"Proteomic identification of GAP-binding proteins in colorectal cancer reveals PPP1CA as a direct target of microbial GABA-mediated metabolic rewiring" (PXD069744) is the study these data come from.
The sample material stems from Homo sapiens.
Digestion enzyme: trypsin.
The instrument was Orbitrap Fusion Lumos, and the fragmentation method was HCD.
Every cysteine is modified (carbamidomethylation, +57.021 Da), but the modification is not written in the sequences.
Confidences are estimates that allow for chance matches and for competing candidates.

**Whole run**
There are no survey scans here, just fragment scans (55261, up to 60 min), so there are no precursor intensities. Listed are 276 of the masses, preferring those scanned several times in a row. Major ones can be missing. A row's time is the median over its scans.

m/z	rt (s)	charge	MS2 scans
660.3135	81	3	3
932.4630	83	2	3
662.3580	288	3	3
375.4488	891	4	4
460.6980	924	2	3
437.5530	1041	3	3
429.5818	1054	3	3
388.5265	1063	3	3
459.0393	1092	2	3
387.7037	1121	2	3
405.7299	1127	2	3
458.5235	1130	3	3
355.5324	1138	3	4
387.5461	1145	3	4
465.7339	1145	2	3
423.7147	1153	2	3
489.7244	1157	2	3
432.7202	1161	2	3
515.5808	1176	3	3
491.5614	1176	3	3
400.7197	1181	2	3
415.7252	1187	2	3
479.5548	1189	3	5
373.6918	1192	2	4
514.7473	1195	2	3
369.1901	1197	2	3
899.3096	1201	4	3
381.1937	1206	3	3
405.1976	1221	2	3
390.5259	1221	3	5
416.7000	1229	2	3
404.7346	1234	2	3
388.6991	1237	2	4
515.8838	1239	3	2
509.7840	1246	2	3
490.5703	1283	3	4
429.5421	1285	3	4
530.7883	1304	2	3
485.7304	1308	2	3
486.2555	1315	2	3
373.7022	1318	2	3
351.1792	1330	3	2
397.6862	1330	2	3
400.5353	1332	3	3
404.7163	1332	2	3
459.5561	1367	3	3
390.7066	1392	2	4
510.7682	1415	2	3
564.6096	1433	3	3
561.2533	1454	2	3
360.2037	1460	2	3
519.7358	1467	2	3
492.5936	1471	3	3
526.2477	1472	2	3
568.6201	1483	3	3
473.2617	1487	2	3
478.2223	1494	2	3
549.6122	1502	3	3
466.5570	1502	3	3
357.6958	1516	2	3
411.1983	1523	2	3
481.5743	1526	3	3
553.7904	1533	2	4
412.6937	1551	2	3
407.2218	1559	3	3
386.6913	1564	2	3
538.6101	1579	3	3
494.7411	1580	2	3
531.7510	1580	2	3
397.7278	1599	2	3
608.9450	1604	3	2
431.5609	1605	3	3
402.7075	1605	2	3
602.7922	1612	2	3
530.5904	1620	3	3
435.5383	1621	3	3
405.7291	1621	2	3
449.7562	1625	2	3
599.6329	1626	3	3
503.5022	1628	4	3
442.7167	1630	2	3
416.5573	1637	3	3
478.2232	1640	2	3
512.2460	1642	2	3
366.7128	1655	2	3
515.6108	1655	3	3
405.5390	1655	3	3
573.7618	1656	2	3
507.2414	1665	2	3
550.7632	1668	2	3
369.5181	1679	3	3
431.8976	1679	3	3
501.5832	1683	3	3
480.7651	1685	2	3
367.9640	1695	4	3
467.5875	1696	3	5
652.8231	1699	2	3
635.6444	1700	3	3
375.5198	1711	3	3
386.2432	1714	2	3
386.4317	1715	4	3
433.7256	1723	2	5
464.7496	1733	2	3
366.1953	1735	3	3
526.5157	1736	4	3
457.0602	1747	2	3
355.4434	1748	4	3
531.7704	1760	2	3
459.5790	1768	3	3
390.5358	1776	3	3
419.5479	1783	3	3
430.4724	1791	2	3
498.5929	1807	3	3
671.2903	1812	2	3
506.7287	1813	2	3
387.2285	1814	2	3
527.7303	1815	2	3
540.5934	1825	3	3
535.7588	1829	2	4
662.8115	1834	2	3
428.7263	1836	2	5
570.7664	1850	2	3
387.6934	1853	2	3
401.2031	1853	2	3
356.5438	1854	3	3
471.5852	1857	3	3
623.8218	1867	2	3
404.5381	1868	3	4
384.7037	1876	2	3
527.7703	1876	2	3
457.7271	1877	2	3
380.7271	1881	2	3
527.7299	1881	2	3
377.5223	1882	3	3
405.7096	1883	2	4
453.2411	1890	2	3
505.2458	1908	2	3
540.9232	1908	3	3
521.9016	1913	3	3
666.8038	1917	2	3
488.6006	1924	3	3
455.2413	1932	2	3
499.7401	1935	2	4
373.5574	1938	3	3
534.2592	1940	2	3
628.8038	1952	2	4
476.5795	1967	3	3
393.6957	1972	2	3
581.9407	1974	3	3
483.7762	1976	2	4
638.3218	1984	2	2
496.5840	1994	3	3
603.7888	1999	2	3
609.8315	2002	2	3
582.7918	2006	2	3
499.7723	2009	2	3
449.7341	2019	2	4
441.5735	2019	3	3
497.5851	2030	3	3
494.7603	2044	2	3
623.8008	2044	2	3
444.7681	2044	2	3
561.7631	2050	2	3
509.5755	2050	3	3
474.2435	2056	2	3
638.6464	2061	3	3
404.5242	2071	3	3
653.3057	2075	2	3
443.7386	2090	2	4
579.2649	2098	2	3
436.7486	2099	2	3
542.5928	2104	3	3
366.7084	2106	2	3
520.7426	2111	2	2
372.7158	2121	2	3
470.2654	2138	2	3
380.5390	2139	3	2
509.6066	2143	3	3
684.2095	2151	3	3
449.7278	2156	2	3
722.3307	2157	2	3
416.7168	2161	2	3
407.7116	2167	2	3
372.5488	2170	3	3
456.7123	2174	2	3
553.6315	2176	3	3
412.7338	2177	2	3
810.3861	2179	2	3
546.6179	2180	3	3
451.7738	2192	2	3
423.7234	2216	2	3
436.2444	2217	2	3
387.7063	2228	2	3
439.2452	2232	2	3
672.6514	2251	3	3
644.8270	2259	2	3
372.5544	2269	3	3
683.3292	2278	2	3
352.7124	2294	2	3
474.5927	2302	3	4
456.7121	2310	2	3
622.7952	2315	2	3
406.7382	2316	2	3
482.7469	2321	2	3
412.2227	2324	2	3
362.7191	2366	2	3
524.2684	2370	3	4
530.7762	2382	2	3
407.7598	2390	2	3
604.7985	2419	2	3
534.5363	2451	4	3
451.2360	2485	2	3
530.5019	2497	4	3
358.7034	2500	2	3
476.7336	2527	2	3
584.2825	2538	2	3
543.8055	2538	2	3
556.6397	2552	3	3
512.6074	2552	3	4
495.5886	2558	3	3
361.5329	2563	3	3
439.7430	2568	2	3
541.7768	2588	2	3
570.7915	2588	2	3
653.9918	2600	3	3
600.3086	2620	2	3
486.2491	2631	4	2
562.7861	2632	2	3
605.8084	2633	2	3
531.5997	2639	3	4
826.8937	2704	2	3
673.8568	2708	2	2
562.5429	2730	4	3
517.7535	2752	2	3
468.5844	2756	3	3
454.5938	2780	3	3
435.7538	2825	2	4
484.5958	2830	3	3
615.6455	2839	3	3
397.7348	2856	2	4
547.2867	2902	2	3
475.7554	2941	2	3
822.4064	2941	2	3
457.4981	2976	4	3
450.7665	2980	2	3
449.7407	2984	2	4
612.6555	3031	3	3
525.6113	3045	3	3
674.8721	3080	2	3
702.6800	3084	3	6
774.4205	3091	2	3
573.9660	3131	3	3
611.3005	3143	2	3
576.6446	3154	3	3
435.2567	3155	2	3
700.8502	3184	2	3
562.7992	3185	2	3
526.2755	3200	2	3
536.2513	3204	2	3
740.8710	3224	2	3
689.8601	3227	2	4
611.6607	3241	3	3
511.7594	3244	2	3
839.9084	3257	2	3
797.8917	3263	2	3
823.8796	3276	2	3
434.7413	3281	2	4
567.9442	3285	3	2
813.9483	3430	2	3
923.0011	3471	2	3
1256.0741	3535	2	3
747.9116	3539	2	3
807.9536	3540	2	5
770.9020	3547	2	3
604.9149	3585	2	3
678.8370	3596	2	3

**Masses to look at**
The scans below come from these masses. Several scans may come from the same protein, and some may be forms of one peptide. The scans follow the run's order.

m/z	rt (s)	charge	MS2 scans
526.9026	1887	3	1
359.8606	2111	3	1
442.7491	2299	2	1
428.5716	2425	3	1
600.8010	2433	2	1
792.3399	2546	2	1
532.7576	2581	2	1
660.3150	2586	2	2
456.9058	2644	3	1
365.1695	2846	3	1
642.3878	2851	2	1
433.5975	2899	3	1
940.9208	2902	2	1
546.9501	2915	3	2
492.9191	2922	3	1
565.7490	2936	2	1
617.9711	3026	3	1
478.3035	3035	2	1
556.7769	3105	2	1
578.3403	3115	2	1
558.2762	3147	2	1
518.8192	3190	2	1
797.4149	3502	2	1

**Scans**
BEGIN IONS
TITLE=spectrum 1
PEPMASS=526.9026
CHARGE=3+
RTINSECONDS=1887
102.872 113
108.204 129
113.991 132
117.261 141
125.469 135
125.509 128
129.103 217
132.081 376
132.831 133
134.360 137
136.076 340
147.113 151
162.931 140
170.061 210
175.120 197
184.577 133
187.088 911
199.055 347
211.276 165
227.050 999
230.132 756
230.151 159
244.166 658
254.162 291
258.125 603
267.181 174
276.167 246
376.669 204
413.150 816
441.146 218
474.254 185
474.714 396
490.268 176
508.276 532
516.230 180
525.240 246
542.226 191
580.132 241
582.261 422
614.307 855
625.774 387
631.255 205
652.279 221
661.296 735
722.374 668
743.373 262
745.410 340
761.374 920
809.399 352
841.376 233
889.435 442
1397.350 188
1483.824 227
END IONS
Rank 1: AWASNCQFSHNTR [0.99]
Source protein: Glioma pathogenesis-related protein 1 (GLIPR1, P48060)
Peaks accounted for: 175.12 (y1), 230.13 (a2), 258.13 (b2), 276.17 (y2), 516.23 (y8-H2O^2), 525.24 (y8^2), 582.26 (y9^2), 614.31 (y5), 625.77 (y10^2), 652.28 (b11^2), 661.30 (y11^2), 743.37 (y6-H2O), 761.37 (y6), 889.44 (y7)

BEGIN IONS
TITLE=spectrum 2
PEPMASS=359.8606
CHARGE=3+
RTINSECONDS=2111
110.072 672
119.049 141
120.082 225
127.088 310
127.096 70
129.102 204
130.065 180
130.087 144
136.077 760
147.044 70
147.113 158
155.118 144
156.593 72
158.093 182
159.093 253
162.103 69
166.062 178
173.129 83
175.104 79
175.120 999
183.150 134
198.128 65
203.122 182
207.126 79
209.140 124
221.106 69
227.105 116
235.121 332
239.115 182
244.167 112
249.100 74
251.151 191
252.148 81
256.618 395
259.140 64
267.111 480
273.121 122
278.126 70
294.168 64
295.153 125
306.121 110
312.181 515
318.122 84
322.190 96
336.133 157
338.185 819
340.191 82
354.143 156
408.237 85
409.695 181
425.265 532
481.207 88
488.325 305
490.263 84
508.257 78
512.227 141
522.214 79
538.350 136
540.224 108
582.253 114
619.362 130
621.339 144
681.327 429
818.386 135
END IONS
Rank 1: HESWLLHR [0.99]
Source protein: Deoxycytidine kinase (DCK, P27707)
Peaks accounted for: 110.07 (immonium H), 156.59 (y2^2), 158.09 (y1-NH3), 159.09 (immonium W), 175.12 (y1), 239.12 (a2), 249.10 (b2-H2O), 267.11 (b2), 294.17 (y2-H2O), 295.15 (y2-NH3), 312.18 (y2), 336.13 (b3-H2O), 354.14 (b3), 408.24 (y3-NH3), 425.27 (y3), 512.23 (a4), 522.21 (b4-H2O), 538.35 (y4), 540.22 (b4)

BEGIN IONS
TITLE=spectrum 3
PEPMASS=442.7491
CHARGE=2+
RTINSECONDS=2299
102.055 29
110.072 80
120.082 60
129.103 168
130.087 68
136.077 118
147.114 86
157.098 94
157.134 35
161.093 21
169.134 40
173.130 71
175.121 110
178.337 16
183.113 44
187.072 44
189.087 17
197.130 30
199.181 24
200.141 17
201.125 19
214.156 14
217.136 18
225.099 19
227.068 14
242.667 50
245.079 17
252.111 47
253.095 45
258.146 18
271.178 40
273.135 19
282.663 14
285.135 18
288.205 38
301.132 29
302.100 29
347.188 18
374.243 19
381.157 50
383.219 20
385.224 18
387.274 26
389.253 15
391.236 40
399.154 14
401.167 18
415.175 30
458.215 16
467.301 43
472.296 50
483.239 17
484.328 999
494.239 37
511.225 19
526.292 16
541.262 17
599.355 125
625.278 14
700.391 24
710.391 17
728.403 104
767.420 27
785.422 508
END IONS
Rank 1: VGQ[+0.9840]DPVLR [0.99]
Source protein: Single-stranded DNA-binding protein, mitochondrial (SSBP1, Q04837)
Peaks accounted for: 129.10 (a2), 157.10 (b2), 169.13 (internal PV-CO), 175.12 (y1), 187.07 (internal GQ[+0.9840]), 197.13 (internal PV), 242.67 (y4^2), 245.08 (internal Q[+0.9840]D), 258.15 (a3), 271.18 (y2-NH3), 288.21 (y2), 302.10 (internal GQ[+0.9840]D), 387.27 (y3), 399.15 (internal GQ[+0.9840]DP), 401.17 (b4), 467.30 (y4-NH3), 484.33 (y4), 599.36 (y5), 710.39 (y6-H2O), 728.40 (y6), 785.42 (y7)

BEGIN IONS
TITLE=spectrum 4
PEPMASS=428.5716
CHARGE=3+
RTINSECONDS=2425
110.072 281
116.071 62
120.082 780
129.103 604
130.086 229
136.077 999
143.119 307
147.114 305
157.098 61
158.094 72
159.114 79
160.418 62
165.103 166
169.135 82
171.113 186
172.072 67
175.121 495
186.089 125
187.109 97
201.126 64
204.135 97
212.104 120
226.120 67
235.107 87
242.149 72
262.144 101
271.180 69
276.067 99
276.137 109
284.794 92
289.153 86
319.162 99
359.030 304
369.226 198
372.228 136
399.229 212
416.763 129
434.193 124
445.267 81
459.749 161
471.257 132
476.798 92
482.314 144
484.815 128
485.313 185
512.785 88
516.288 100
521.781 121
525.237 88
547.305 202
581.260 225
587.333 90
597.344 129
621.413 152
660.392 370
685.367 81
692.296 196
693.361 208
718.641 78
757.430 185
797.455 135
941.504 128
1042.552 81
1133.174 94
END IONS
Rank 1: VAATGSHLCVLR [0.99]
Source protein: Ribonucleases P/MRP protein subunit POP1 (POP1, Q99575)
Peaks accounted for: 110.07 (immonium H), 143.12 (a2), 158.09 (y1-NH3), 171.11 (b2), 175.12 (y1), 242.15 (b3), 271.18 (y2-NH3), 399.23 (y6^2), 471.26 (y8^2), 521.78 (y9^2), 547.31 (y4), 660.39 (y5), 797.46 (y6), 941.50 (y8), 1042.55 (y9)

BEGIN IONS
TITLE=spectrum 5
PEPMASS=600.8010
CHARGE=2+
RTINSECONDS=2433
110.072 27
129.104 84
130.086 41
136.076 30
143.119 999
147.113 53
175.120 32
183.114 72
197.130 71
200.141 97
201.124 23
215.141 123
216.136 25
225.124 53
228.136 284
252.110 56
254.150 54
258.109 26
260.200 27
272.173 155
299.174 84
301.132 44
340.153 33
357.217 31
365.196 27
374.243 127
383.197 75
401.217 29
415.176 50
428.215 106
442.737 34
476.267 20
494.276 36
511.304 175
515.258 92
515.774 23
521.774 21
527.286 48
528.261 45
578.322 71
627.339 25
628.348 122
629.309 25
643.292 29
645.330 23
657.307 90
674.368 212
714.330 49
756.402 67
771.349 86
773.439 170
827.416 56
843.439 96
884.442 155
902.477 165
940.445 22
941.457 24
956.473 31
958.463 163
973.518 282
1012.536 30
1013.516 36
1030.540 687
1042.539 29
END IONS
Rank 1: ELDSQLNEPR [0.99]
Source protein: Nuclear pore complex protein Nup98-Nup96 (NUP98, P52948)
Peaks accounted for: 175.12 (y1), 215.14 (a2), 225.12 (b2-H2O), 272.17 (y2), 340.15 (b3-H2O), 401.22 (y3), 515.26 (y4), 628.35 (y5), 756.40 (y6), 843.44 (y7), 940.45 (y8-H2O), 958.46 (y8)

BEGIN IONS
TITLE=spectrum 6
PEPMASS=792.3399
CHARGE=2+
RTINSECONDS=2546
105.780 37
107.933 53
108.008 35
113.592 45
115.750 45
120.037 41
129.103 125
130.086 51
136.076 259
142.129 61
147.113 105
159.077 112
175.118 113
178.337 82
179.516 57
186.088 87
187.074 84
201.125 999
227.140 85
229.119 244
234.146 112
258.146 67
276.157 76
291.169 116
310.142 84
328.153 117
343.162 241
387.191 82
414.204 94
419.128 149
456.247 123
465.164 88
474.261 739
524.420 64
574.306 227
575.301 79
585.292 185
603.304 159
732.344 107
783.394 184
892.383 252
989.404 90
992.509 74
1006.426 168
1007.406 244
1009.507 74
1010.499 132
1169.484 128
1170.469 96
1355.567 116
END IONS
Rank 1: DINAYN[+0.9840]CEEPTEK [0.75] / DINAYNCEEPTEK with an M+1 precursor [0.25]
Source protein: Peroxiredoxin-6 (PRDX6, P30041)
Fragments explained for the first candidate: 129.10 (y1-H2O), 130.09 (y1-NH3), 136.08 (immonium Y), 147.11 (y1), 186.09 (internal NA), 201.13 (a2), 229.12 (b2), 258.15 (y2-H2O), 276.16 (y2), 310.14 (internal EPT-H2O), 328.15 (internal EPT), 343.16 (b3), 414.20 (b4), 419.13 (internal CEE), 456.25 (y4-H2O), 474.26 (y4), 585.29 (y5-H2O), 603.30 (y5), 732.34 (y6), 892.38 (y7), 989.40 (y8-H2O), 1007.41 (y8), 1170.47 (y9), 1355.57 (y11)

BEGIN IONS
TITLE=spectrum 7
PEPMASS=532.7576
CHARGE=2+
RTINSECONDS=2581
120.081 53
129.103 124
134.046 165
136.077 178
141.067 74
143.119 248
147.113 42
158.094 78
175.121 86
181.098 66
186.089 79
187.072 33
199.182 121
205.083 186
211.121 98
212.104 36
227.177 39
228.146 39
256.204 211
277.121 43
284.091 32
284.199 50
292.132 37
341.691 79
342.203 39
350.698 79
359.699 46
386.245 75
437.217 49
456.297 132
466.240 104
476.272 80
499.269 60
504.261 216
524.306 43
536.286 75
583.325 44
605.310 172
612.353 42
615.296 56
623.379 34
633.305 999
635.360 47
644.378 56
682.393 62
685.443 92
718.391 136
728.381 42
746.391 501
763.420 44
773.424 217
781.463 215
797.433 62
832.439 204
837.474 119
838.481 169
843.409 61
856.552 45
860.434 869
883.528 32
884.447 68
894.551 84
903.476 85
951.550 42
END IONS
Rank 1: ARFEELNAD [0.99]
Source protein: Heat shock cognate 71 kDa protein (HSPA8, P11142) (or a close relative)
Peaks accounted for: 120.08 (immonium F), 134.05 (y1), 158.09 (internal NA-CO), 186.09 (internal NA), 187.07 (y2-H2O), 205.08 (y2), 211.12 (b2-NH3), 228.15 (b2), 277.12 (internal FE), 466.24 (b8^2), 504.26 (b4), 605.31 (a5), 615.30 (b5-H2O), 633.31 (b5), 718.39 (a6), 728.38 (b6-H2O), 746.39 (b6), 832.44 (a7), 843.41 (b7-NH3), 860.43 (b7)

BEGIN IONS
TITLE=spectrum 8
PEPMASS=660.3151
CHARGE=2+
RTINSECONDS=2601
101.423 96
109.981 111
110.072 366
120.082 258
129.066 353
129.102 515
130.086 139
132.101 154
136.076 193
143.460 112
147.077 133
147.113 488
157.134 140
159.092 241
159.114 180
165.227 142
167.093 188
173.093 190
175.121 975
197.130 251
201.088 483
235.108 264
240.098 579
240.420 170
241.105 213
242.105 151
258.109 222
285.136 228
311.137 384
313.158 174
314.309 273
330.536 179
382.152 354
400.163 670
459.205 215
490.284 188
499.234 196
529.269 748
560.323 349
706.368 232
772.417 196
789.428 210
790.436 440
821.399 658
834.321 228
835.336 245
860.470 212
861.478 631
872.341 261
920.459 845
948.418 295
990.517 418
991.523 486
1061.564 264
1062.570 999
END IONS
Rank 1: DFHVDEQ[+0.9840]TTVK [0.95]
Source protein: Alpha-1-antiproteinase (SERPINA1, P34955, Bos taurus), a common contaminant
Peaks accounted for: 110.07 (immonium H), 120.08 (immonium F), 129.10 (y1-H2O), 130.09 (y1-NH3), 147.11 (y1), 235.11 (a2), 382.15 (b3-H2O), 400.16 (b3), 499.23 (b4), 529.27 (y9^2), 706.37 (y6), 821.40 (y7), 872.34 (b7), 920.46 (y8)

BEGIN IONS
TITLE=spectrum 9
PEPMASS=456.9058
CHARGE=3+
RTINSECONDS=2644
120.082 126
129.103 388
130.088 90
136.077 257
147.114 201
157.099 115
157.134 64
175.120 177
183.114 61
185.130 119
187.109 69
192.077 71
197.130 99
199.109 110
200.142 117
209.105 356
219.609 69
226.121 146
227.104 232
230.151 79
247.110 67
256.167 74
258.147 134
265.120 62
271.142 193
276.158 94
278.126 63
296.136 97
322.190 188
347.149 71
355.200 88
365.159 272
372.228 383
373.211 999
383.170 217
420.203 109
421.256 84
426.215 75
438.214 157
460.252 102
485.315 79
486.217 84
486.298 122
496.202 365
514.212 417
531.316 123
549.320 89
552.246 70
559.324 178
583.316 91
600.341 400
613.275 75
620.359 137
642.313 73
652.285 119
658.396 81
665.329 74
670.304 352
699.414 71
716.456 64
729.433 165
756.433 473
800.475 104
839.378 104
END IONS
Rank 1: AHSSMVGVNLPQ[+0.9840]K [0.98]
Source protein: Phosphoglycerate kinase 1 (PGK1, P00558)
Peaks accounted for: 129.10 (y1-H2O), 130.09 (y1-NH3), 147.11 (y1), 157.10 (internal VG), 187.11 (y3^2), 199.11 (internal PQ[+0.9840]-CO), 209.11 (b2), 227.10 (internal PQ[+0.9840]), 256.17 (internal VGV), 258.15 (y2-H2O), 271.14 (internal GVN), 276.16 (y2), 278.13 (b3-H2O), 296.14 (b3), 355.20 (y3-H2O), 365.16 (b4-H2O), 373.21 (y3), 383.17 (b4), 486.22 (a5), 486.30 (y4), 496.20 (b5-H2O), 514.21 (b5), 583.32 (y5-NH3), 600.34 (y5), 642.31 (a7), 670.30 (b7), 699.41 (y6), 756.43 (y7)

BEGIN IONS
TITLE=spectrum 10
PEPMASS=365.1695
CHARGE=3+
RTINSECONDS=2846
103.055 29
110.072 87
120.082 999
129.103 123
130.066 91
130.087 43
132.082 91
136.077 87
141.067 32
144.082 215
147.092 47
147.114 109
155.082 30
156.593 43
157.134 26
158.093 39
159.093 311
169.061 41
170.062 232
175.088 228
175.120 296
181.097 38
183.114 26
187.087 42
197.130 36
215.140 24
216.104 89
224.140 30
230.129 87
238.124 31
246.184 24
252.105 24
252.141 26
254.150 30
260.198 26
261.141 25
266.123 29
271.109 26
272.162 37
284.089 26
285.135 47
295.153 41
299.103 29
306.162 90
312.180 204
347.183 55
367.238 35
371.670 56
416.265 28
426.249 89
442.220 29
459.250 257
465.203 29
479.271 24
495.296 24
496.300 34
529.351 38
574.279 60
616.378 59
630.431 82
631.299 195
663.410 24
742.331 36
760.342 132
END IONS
Rank 1: FWEGDFHR [0.99]
Source protein: Cysteine--tRNA ligase, cytoplasmic (CARS1, P49589)
Peaks accounted for: 110.07 (immonium H), 120.08 (immonium F), 156.59 (y2^2), 158.09 (y1-NH3), 159.09 (immonium W), 175.12 (y1), 230.13 (y3^2), 285.14 (internal FH), 295.15 (y2-NH3), 306.16 (a2), 312.18 (y2), 371.67 (y6-H2O^2), 442.22 (y3-NH3), 459.25 (y3), 465.20 (y7-NH3^2), 574.28 (y4), 631.30 (y5), 742.33 (y6-H2O), 760.34 (y6)

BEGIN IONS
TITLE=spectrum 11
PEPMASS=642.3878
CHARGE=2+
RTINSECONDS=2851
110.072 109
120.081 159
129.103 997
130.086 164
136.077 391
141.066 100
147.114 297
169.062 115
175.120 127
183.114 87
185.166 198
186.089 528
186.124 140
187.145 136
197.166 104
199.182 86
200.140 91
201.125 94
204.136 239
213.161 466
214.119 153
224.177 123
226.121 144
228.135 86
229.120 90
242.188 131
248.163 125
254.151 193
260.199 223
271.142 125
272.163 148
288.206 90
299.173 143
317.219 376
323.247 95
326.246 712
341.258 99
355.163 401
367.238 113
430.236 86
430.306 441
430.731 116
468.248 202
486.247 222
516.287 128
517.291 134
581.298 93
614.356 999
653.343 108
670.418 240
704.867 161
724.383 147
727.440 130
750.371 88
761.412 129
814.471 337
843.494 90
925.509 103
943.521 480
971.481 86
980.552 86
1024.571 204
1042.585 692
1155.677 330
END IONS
Rank 1: KLVESLPQEIK [0.99]
Source protein: Large ribosomal subunit protein bL12m (MRPL12, P52815)
Peaks accounted for: 129.10 (y1-H2O), 130.09 (y1-NH3), 147.11 (y1), 224.18 (b2-H2O), 242.19 (b2), 260.20 (y2), 323.25 (b3-H2O), 341.26 (b3), 355.16 (internal PQE), 468.25 (internal LPQE), 614.36 (y5), 670.42 (b6), 727.44 (y6), 814.47 (y7), 925.51 (y8-H2O), 943.52 (y8), 1024.57 (b9), 1042.59 (y9), 1155.68 (y10)

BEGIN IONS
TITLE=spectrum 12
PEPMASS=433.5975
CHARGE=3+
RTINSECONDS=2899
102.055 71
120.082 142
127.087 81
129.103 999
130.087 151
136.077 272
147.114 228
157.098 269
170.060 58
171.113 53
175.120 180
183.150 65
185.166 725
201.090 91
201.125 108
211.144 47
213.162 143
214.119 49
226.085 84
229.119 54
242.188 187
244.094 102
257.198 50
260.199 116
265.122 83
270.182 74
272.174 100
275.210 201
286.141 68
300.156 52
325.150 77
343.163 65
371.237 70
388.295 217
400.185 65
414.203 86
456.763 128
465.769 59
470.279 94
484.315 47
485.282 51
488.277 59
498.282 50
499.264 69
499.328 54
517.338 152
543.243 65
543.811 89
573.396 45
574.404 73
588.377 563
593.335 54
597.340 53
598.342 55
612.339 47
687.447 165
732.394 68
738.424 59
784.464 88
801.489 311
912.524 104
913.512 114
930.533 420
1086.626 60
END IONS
Rank 1: IVGVENVAELKK [0.99]
Source protein: Glycogen phosphorylase, liver form (PYGL, P06737)
Peaks accounted for: 102.06 (immonium E), 129.10 (y1-H2O), 130.09 (y1-NH3), 147.11 (y1), 157.10 (internal VG), 171.11 (internal VA), 185.17 (a2), 201.09 (internal AE), 201.13 (internal VE-CO), 213.16 (b2), 214.12 (internal NV), 226.09 (internal EN-H2O), 229.12 (internal VE), 242.19 (a3), 244.09 (internal EN), 257.20 (y2-H2O), 270.18 (b3), 275.21 (y2), 286.14 (internal GVE), 300.16 (internal VAE), 325.15 (internal VEN-H2O), 343.16 (internal VEN), 388.30 (y3), 400.19 (internal GVEN), 414.20 (internal ENVA), 456.76 (y8-H2O^2), 465.77 (y8^2), 499.33 (y4-H2O), 517.34 (y4), 543.81 (y10^2), 588.38 (y5), 612.34 (b6), 687.45 (y6), 784.46 (y7-NH3), 801.49 (y7), 912.52 (y8-H2O), 913.51 (y8-NH3), 930.53 (y8), 1086.63 (y10)

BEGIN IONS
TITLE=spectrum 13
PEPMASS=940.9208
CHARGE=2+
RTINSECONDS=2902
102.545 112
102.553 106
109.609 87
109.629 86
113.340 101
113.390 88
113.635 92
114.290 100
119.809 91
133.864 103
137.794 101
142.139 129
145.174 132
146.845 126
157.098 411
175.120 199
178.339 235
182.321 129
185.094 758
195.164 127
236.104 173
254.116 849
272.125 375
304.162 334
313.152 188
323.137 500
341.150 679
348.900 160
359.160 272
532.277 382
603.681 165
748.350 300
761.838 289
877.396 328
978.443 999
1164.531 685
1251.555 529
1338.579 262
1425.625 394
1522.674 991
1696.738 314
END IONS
Rank 1: SPSSPSSSWTETDVEER [0.99]
Source protein: 2',5'-phosphodiesterase 12 (PDE12, Q6L8Q7)
Peaks accounted for: 157.10 (a2), 175.12 (y1), 185.09 (b2), 254.12 (b3-H2O), 272.13 (b3), 304.16 (y2), 341.15 (b4-H2O), 359.16 (b4), 532.28 (y4), 748.35 (y6), 761.84 (y13^2), 877.40 (y7), 978.44 (y8), 1164.53 (y9), 1251.56 (y10), 1338.58 (y11), 1425.63 (y12), 1522.67 (y13), 1696.74 (y15)

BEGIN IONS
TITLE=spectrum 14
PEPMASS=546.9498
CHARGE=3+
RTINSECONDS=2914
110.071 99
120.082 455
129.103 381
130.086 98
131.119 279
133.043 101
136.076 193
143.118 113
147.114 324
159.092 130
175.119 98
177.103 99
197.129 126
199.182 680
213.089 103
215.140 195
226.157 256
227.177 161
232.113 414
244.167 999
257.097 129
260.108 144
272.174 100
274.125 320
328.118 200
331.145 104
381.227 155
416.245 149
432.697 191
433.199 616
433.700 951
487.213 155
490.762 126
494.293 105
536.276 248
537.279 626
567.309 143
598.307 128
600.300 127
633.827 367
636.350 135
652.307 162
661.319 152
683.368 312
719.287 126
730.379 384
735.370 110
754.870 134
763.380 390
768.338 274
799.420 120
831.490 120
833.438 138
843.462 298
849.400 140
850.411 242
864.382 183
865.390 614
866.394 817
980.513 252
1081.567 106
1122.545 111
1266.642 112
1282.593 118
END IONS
Rank 1: ICVANTHLYWHPK [0.99]
Source protein: 2',5'-phosphodiesterase 12 (PDE12, Q6L8Q7)
Peaks accounted for: 110.07 (immonium H), 129.10 (y1-H2O), 130.09 (y1-NH3), 133.04 (immonium C(cam)), 136.08 (immonium Y), 147.11 (y1), 159.09 (immonium W), 226.16 (y2-H2O), 244.17 (y2), 274.13 (b2), 331.15 (internal CVA), 381.23 (y3), 487.21 (internal YWH), 490.76 (y7^2), 567.31 (y4), 598.31 (y9^2), 600.30 (internal HLYW), 633.83 (y10^2), 683.37 (y11^2), 730.38 (y5), 754.87 (y12-NH3^2), 763.38 (y12^2), 843.46 (y6), 980.51 (y7), 1081.57 (y8), 1266.64 (y10)

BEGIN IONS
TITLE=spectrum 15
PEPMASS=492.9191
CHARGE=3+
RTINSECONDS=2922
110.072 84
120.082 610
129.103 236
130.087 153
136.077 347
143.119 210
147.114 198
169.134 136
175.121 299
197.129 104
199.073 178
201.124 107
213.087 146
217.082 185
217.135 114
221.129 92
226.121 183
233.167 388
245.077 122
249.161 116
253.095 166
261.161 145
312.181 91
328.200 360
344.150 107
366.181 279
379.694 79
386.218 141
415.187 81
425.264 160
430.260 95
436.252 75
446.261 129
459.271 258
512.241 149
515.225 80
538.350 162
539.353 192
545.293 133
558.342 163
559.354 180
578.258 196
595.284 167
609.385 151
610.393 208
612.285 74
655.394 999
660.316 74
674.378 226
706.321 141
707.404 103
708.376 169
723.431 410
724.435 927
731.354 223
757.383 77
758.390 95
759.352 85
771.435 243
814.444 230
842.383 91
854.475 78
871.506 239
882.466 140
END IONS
Rank 1: LDHPDQPDLDAIK [0.99]
Source protein: CUGBP Elav-like family member 1 (CELF1, Q92879)
Peaks accounted for: 110.07 (immonium H), 129.10 (y1-H2O), 130.09 (y1-NH3), 147.11 (y1), 201.12 (a2), 366.18 (b3), 386.22 (y7^2), 446.26 (y4), 559.35 (y5), 578.26 (b5), 674.38 (y6), 706.32 (b6), 771.44 (y7), 882.47 (y8-NH3)

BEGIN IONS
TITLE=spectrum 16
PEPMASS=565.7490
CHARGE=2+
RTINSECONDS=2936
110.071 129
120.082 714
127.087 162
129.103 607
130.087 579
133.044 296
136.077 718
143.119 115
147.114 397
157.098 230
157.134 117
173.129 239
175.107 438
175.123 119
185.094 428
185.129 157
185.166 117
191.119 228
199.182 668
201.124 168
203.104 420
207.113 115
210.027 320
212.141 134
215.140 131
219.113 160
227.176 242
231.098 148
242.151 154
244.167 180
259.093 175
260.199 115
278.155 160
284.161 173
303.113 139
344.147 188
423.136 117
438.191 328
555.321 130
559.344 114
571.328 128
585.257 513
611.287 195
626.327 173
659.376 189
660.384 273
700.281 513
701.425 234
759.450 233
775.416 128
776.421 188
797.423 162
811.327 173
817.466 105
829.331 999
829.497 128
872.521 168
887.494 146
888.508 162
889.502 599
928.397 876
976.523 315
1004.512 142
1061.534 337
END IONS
Rank 1: TTVEDFCMK [0.99]
Source protein: Developmentally-regulated GTP-binding protein 1 (DRG1, Q9Y295)
Peaks accounted for: 120.08 (immonium F), 129.10 (y1-H2O), 130.09 (y1-NH3), 133.04 (immonium C(cam)), 147.11 (y1), 175.11 (a2), 185.09 (b2-H2O), 203.10 (b2), 278.16 (y2), 284.16 (b3-H2O), 344.15 (internal VED), 423.14 (internal DFC), 438.19 (y3), 585.26 (y4), 700.28 (y5), 829.33 (y6), 928.40 (y7)

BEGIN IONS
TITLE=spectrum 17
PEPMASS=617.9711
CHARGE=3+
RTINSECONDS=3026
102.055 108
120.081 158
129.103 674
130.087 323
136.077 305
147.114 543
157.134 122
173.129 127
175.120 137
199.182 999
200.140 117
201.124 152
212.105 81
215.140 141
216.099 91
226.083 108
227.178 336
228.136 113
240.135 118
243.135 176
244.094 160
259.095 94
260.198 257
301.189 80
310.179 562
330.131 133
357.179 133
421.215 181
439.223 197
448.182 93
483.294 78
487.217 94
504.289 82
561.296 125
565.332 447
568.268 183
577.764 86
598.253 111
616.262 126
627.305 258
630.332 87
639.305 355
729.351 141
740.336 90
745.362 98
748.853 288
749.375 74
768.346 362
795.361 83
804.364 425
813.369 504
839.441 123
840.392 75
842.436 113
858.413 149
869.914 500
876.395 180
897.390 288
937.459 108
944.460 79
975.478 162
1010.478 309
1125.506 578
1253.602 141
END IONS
Rank 1: ILENEKDLEEAEEYK [0.99]
Source protein: Tubulin-specific chaperone A (TBCA, O75347)
Peaks accounted for: 102.06 (immonium E), 129.10 (y1-H2O), 130.09 (y1-NH3), 136.08 (immonium Y), 147.11 (y1), 199.18 (a2), 215.14 (internal LE-CO), 216.10 (internal EN-CO), 226.08 (internal EN-H2O), 227.18 (b2), 243.14 (internal LE), 244.09 (internal EN), 259.10 (internal EE), 310.18 (y2), 330.13 (internal EEA), 357.18 (internal LEN), 421.22 (y3-H2O), 439.22 (y3), 487.22 (internal NEKD), 568.27 (y4), 627.31 (y10^2), 639.31 (y5), 740.34 (y12-NH3^2), 748.85 (y12^2), 768.35 (y6), 804.36 (y13-H2O^2), 813.37 (y13^2), 842.44 (b7), 869.91 (y14^2), 897.39 (y7), 1010.48 (y8), 1125.51 (y9), 1253.60 (y10)

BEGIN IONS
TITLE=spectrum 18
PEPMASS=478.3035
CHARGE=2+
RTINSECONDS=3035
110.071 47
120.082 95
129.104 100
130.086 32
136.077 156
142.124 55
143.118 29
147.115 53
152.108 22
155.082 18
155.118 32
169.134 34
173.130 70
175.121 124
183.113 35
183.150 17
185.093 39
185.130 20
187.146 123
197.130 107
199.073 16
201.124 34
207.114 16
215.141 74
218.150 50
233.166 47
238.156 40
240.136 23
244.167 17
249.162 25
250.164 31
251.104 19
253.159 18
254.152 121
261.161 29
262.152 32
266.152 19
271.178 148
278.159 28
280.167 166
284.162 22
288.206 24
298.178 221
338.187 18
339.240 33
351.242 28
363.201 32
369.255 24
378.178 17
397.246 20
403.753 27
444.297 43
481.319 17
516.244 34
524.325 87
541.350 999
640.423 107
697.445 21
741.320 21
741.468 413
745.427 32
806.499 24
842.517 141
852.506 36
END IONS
Rank 1: LTTVPGVIR [0.99]
Source protein: Developmentally-regulated GTP-binding protein 1 (DRG1, Q9Y295)
Peaks accounted for: 155.08 (internal PG), 173.13 (internal TV-CO), 175.12 (y1), 183.11 (internal TV-H2O), 187.15 (a2), 197.13 (b2-H2O), 201.12 (internal TV), 215.14 (b2), 254.15 (internal VPG), 271.18 (y5^2), 288.21 (y2), 298.18 (b3-H2O), 397.25 (b4-H2O), 444.30 (y4), 524.33 (y5-NH3), 541.35 (y5), 640.42 (y6), 741.47 (y7), 842.52 (y8)

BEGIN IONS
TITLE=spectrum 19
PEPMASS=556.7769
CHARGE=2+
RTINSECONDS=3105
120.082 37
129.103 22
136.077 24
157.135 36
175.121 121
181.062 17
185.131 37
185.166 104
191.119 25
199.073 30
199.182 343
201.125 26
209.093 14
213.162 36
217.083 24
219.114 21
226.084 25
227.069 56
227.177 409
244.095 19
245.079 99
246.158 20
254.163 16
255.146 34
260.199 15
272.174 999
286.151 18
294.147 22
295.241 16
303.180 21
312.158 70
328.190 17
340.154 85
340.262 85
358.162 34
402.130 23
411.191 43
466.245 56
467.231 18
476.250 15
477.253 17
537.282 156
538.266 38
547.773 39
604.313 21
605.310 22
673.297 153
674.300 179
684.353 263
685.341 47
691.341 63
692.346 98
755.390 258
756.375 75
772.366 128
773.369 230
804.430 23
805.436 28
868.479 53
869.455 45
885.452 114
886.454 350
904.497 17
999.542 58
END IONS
Rank 1: Q[+0.9840]DIAFAYQR [0.98]
Source protein: Annexin A2 (ANXA2, P07355)
Peaks accounted for: 120.08 (immonium F), 136.08 (immonium Y), 175.12 (y1), 217.08 (a2), 227.07 (b2-H2O), 245.08 (b2), 286.15 (y2-NH3), 303.18 (y2), 340.15 (b3-H2O), 358.16 (b3), 411.19 (b4-H2O), 466.25 (y3), 537.28 (y4), 547.77 (precursor-H2O^2), 684.35 (y5), 755.39 (y6), 868.48 (y7)

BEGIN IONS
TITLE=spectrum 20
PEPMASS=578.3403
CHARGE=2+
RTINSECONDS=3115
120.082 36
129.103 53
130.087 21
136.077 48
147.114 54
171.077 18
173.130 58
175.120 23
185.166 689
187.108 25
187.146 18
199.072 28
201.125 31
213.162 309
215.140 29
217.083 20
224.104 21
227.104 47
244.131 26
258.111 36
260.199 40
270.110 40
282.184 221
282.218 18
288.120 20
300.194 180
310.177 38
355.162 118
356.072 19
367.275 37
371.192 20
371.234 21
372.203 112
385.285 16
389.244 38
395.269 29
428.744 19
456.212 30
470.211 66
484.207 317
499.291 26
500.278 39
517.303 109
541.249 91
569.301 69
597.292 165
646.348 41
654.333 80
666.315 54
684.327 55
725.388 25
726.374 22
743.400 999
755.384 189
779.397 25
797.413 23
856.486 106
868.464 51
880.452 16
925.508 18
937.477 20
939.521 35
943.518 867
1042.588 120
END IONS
Rank 1: LVSELPQEIK [0.70]
Peaks accounted for: 129.10 (y1-H2O), 130.09 (y1-NH3), 147.11 (y1), 185.17 (a2), 187.11 (internal VS), 213.16 (b2), 258.11 (internal QE), 260.20 (y2), 282.18 (b3-H2O), 300.19 (b3), 355.16 (internal PQE), 371.23 (y3-H2O), 389.24 (y3), 428.74 (y7^2), 499.29 (y4-H2O), 500.28 (y4-NH3), 517.30 (y4), 856.49 (y7), 925.51 (y8-H2O), 943.52 (y8), 1042.59 (y9)
Probable second peptide in the scan: ESALTLACYK [z=2] - 217.08 (b2), 288.12 (b3), 310.18 (y2), 470.21 (y3), 541.25 (y4), 654.33 (y5), 755.38 (y6), 868.46 (y7)

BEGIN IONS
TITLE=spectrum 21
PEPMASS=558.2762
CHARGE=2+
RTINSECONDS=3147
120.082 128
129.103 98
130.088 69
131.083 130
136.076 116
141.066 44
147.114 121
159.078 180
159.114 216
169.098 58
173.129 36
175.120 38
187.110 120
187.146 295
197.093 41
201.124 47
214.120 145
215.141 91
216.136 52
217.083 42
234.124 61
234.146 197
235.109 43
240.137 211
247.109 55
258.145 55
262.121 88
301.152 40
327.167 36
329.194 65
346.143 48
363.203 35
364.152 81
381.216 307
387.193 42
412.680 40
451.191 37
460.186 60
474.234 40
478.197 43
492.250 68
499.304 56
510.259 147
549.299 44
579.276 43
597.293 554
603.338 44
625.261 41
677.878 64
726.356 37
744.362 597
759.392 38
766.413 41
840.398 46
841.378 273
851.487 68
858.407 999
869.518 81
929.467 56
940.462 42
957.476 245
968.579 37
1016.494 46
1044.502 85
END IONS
Rank 1: ASVNFSEFSK [0.99]
Source protein: High mobility group protein B1 (HMGB1, P09429)
Peaks accounted for: 120.08 (immonium F), 129.10 (y1-H2O), 130.09 (y1-NH3), 131.08 (a2), 141.07 (b2-H2O), 147.11 (y1), 159.08 (b2), 159.11 (internal SV-CO), 169.10 (internal SV-H2O), 187.11 (internal SV), 214.12 (internal VN), 216.14 (y2-H2O), 217.08 (internal SE), 234.12 (internal NF-CO), 234.15 (y2), 235.11 (internal FS), 240.14 (b3-H2O), 258.15 (b3), 262.12 (internal NF), 301.15 (internal SVN), 346.14 (internal FSE-H2O), 363.20 (y3-H2O), 364.15 (internal FSE), 381.22 (y3), 478.20 (internal NFSE), 492.25 (y4-H2O), 510.26 (y4), 597.29 (y5), 726.36 (y6-H2O), 744.36 (y6), 840.40 (y7-H2O), 841.38 (y7-NH3), 858.41 (y7), 957.48 (y8), 1044.50 (y9)

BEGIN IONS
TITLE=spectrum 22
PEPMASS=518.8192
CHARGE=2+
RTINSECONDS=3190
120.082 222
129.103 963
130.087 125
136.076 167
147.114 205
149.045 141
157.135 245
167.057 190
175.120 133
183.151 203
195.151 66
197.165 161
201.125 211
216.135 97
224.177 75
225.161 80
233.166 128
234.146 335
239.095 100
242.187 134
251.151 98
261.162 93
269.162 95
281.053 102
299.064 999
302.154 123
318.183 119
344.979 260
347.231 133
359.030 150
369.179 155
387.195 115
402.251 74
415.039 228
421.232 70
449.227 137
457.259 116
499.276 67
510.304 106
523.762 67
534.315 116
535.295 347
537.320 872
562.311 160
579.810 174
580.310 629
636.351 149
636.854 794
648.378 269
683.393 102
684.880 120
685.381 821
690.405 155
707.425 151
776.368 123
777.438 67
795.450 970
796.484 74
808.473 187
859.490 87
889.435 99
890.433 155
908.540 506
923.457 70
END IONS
Rank 1: KLFIGMISK [0.99]
Source protein: CUGBP Elav-like family member 1 (CELF1, Q92879)
Peaks accounted for: 120.08 (immonium F), 129.10 (y1-H2O), 130.09 (y1-NH3), 147.11 (y1), 216.14 (y2-H2O), 224.18 (b2-H2O), 225.16 (b2-NH3), 234.15 (y2), 242.19 (b2), 302.15 (internal IGM), 318.18 (internal FIG), 347.23 (y3), 402.25 (b7^2), 449.23 (internal FIGM), 510.30 (precursor-NH3^2), 535.30 (y5), 648.38 (y6), 690.41 (b6), 777.44 (y7-H2O), 795.45 (y7), 908.54 (y8)

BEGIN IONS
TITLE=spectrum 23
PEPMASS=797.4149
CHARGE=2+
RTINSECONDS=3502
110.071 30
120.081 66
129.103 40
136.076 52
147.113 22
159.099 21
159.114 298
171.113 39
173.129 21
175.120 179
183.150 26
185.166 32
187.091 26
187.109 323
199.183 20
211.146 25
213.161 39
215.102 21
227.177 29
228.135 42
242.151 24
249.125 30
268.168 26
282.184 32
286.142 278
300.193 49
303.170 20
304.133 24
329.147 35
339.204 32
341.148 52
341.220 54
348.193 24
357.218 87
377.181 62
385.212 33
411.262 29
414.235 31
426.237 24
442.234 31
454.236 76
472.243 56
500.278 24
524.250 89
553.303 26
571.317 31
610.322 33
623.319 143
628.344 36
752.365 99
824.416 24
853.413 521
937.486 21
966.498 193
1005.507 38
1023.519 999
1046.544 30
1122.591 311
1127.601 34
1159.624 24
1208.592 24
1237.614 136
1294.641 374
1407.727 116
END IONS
Rank 1: SVLGDVGITEVFSDR [0.99]
Source protein: Alpha-1-antiproteinase (SERPINA1, P34955, Bos taurus), a common contaminant
Peaks accounted for: 120.08 (immonium F), 159.11 (a2), 171.11 (internal LG), 175.12 (y1), 185.17 (internal VL-CO), 187.11 (b2), 213.16 (internal VL), 215.10 (internal DV), 282.18 (b3-H2O), 286.14 (internal LGD), 300.19 (b3), 329.15 (internal GDVG), 339.20 (b4-H2O), 357.22 (b4), 377.18 (y3), 385.21 (internal VLGD), 454.24 (b5-H2O), 472.24 (b5), 524.25 (y4), 553.30 (b6-H2O), 571.32 (b6), 610.32 (b7-H2O), 623.32 (y5), 752.37 (y6), 853.41 (y7), 966.50 (y8), 1005.51 (y9-H2O), 1023.52 (y9), 1122.59 (y10), 1237.61 (y11), 1294.64 (y12), 1407.73 (y13)

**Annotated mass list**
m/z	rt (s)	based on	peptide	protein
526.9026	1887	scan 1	AWASNCQFSHNTR	GLIPR1
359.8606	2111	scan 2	HESWLLHR	DCK
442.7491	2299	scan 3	VGQ[+0.9840]DPVLR	SSBP1
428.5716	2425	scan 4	VAATGSHLCVLR	POP1
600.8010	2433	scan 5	ELDSQLNEPR	NUP98
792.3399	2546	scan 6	DINAYN[+0.9840]CEEPTEK (uncertain)	PRDX6
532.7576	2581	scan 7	ARFEELNAD	HSPA8 (or a close relative)
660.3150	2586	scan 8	DFHVDEQ[+0.9840]TTVK	SERPINA1 of Bos taurus, a contaminant
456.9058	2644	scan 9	AHSSMVGVNLPQ[+0.9840]K	PGK1
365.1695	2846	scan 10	FWEGDFHR	CARS1
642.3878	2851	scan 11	KLVESLPQEIK	MRPL12
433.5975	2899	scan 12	IVGVENVAELKK	PYGL
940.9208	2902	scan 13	SPSSPSSSWTETDVEER	PDE12
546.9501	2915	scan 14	ICVANTHLYWHPK	PDE12
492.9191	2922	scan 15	LDHPDQPDLDAIK	CELF1
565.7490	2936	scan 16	TTVEDFCMK	DRG1
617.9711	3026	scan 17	ILENEKDLEEAEEYK	TBCA
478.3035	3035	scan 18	LTTVPGVIR	DRG1
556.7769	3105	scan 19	Q[+0.9840]DIAFAYQR	ANXA2
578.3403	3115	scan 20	LVSELPQEIK (uncertain)	-
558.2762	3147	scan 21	ASVNFSEFSK	HMGB1
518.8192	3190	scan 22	KLFIGMISK	CELF1
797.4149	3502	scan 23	SVLGDVGITEVFSDR	SERPINA1 of Bos taurus, a contaminant

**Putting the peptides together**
- Scans 8 and 23: 2 peptides of Alpha-1-antiproteinase (SERPINA1, P34955, Bos taurus), a common contaminant. These scans cover residues 229-239 and 323-337 of its 416 residues.
- Scans 13 and 14: 2 peptides of 2',5'-phosphodiesterase 12 (PDE12, Q6L8Q7). These scans cover residues 217-233 and 450-462 of its 609 residues.
- Scans 15 and 22: 2 peptides of CUGBP Elav-like family member 1 (CELF1, Q92879). These scans cover residues 5-17 and 109-117 of its 486 residues.
- Scans 16 and 18: 2 peptides of Developmentally-regulated GTP-binding protein 1 (DRG1, Q9Y295). These scans cover residues 99-107 and 316-324 of its 367 residues.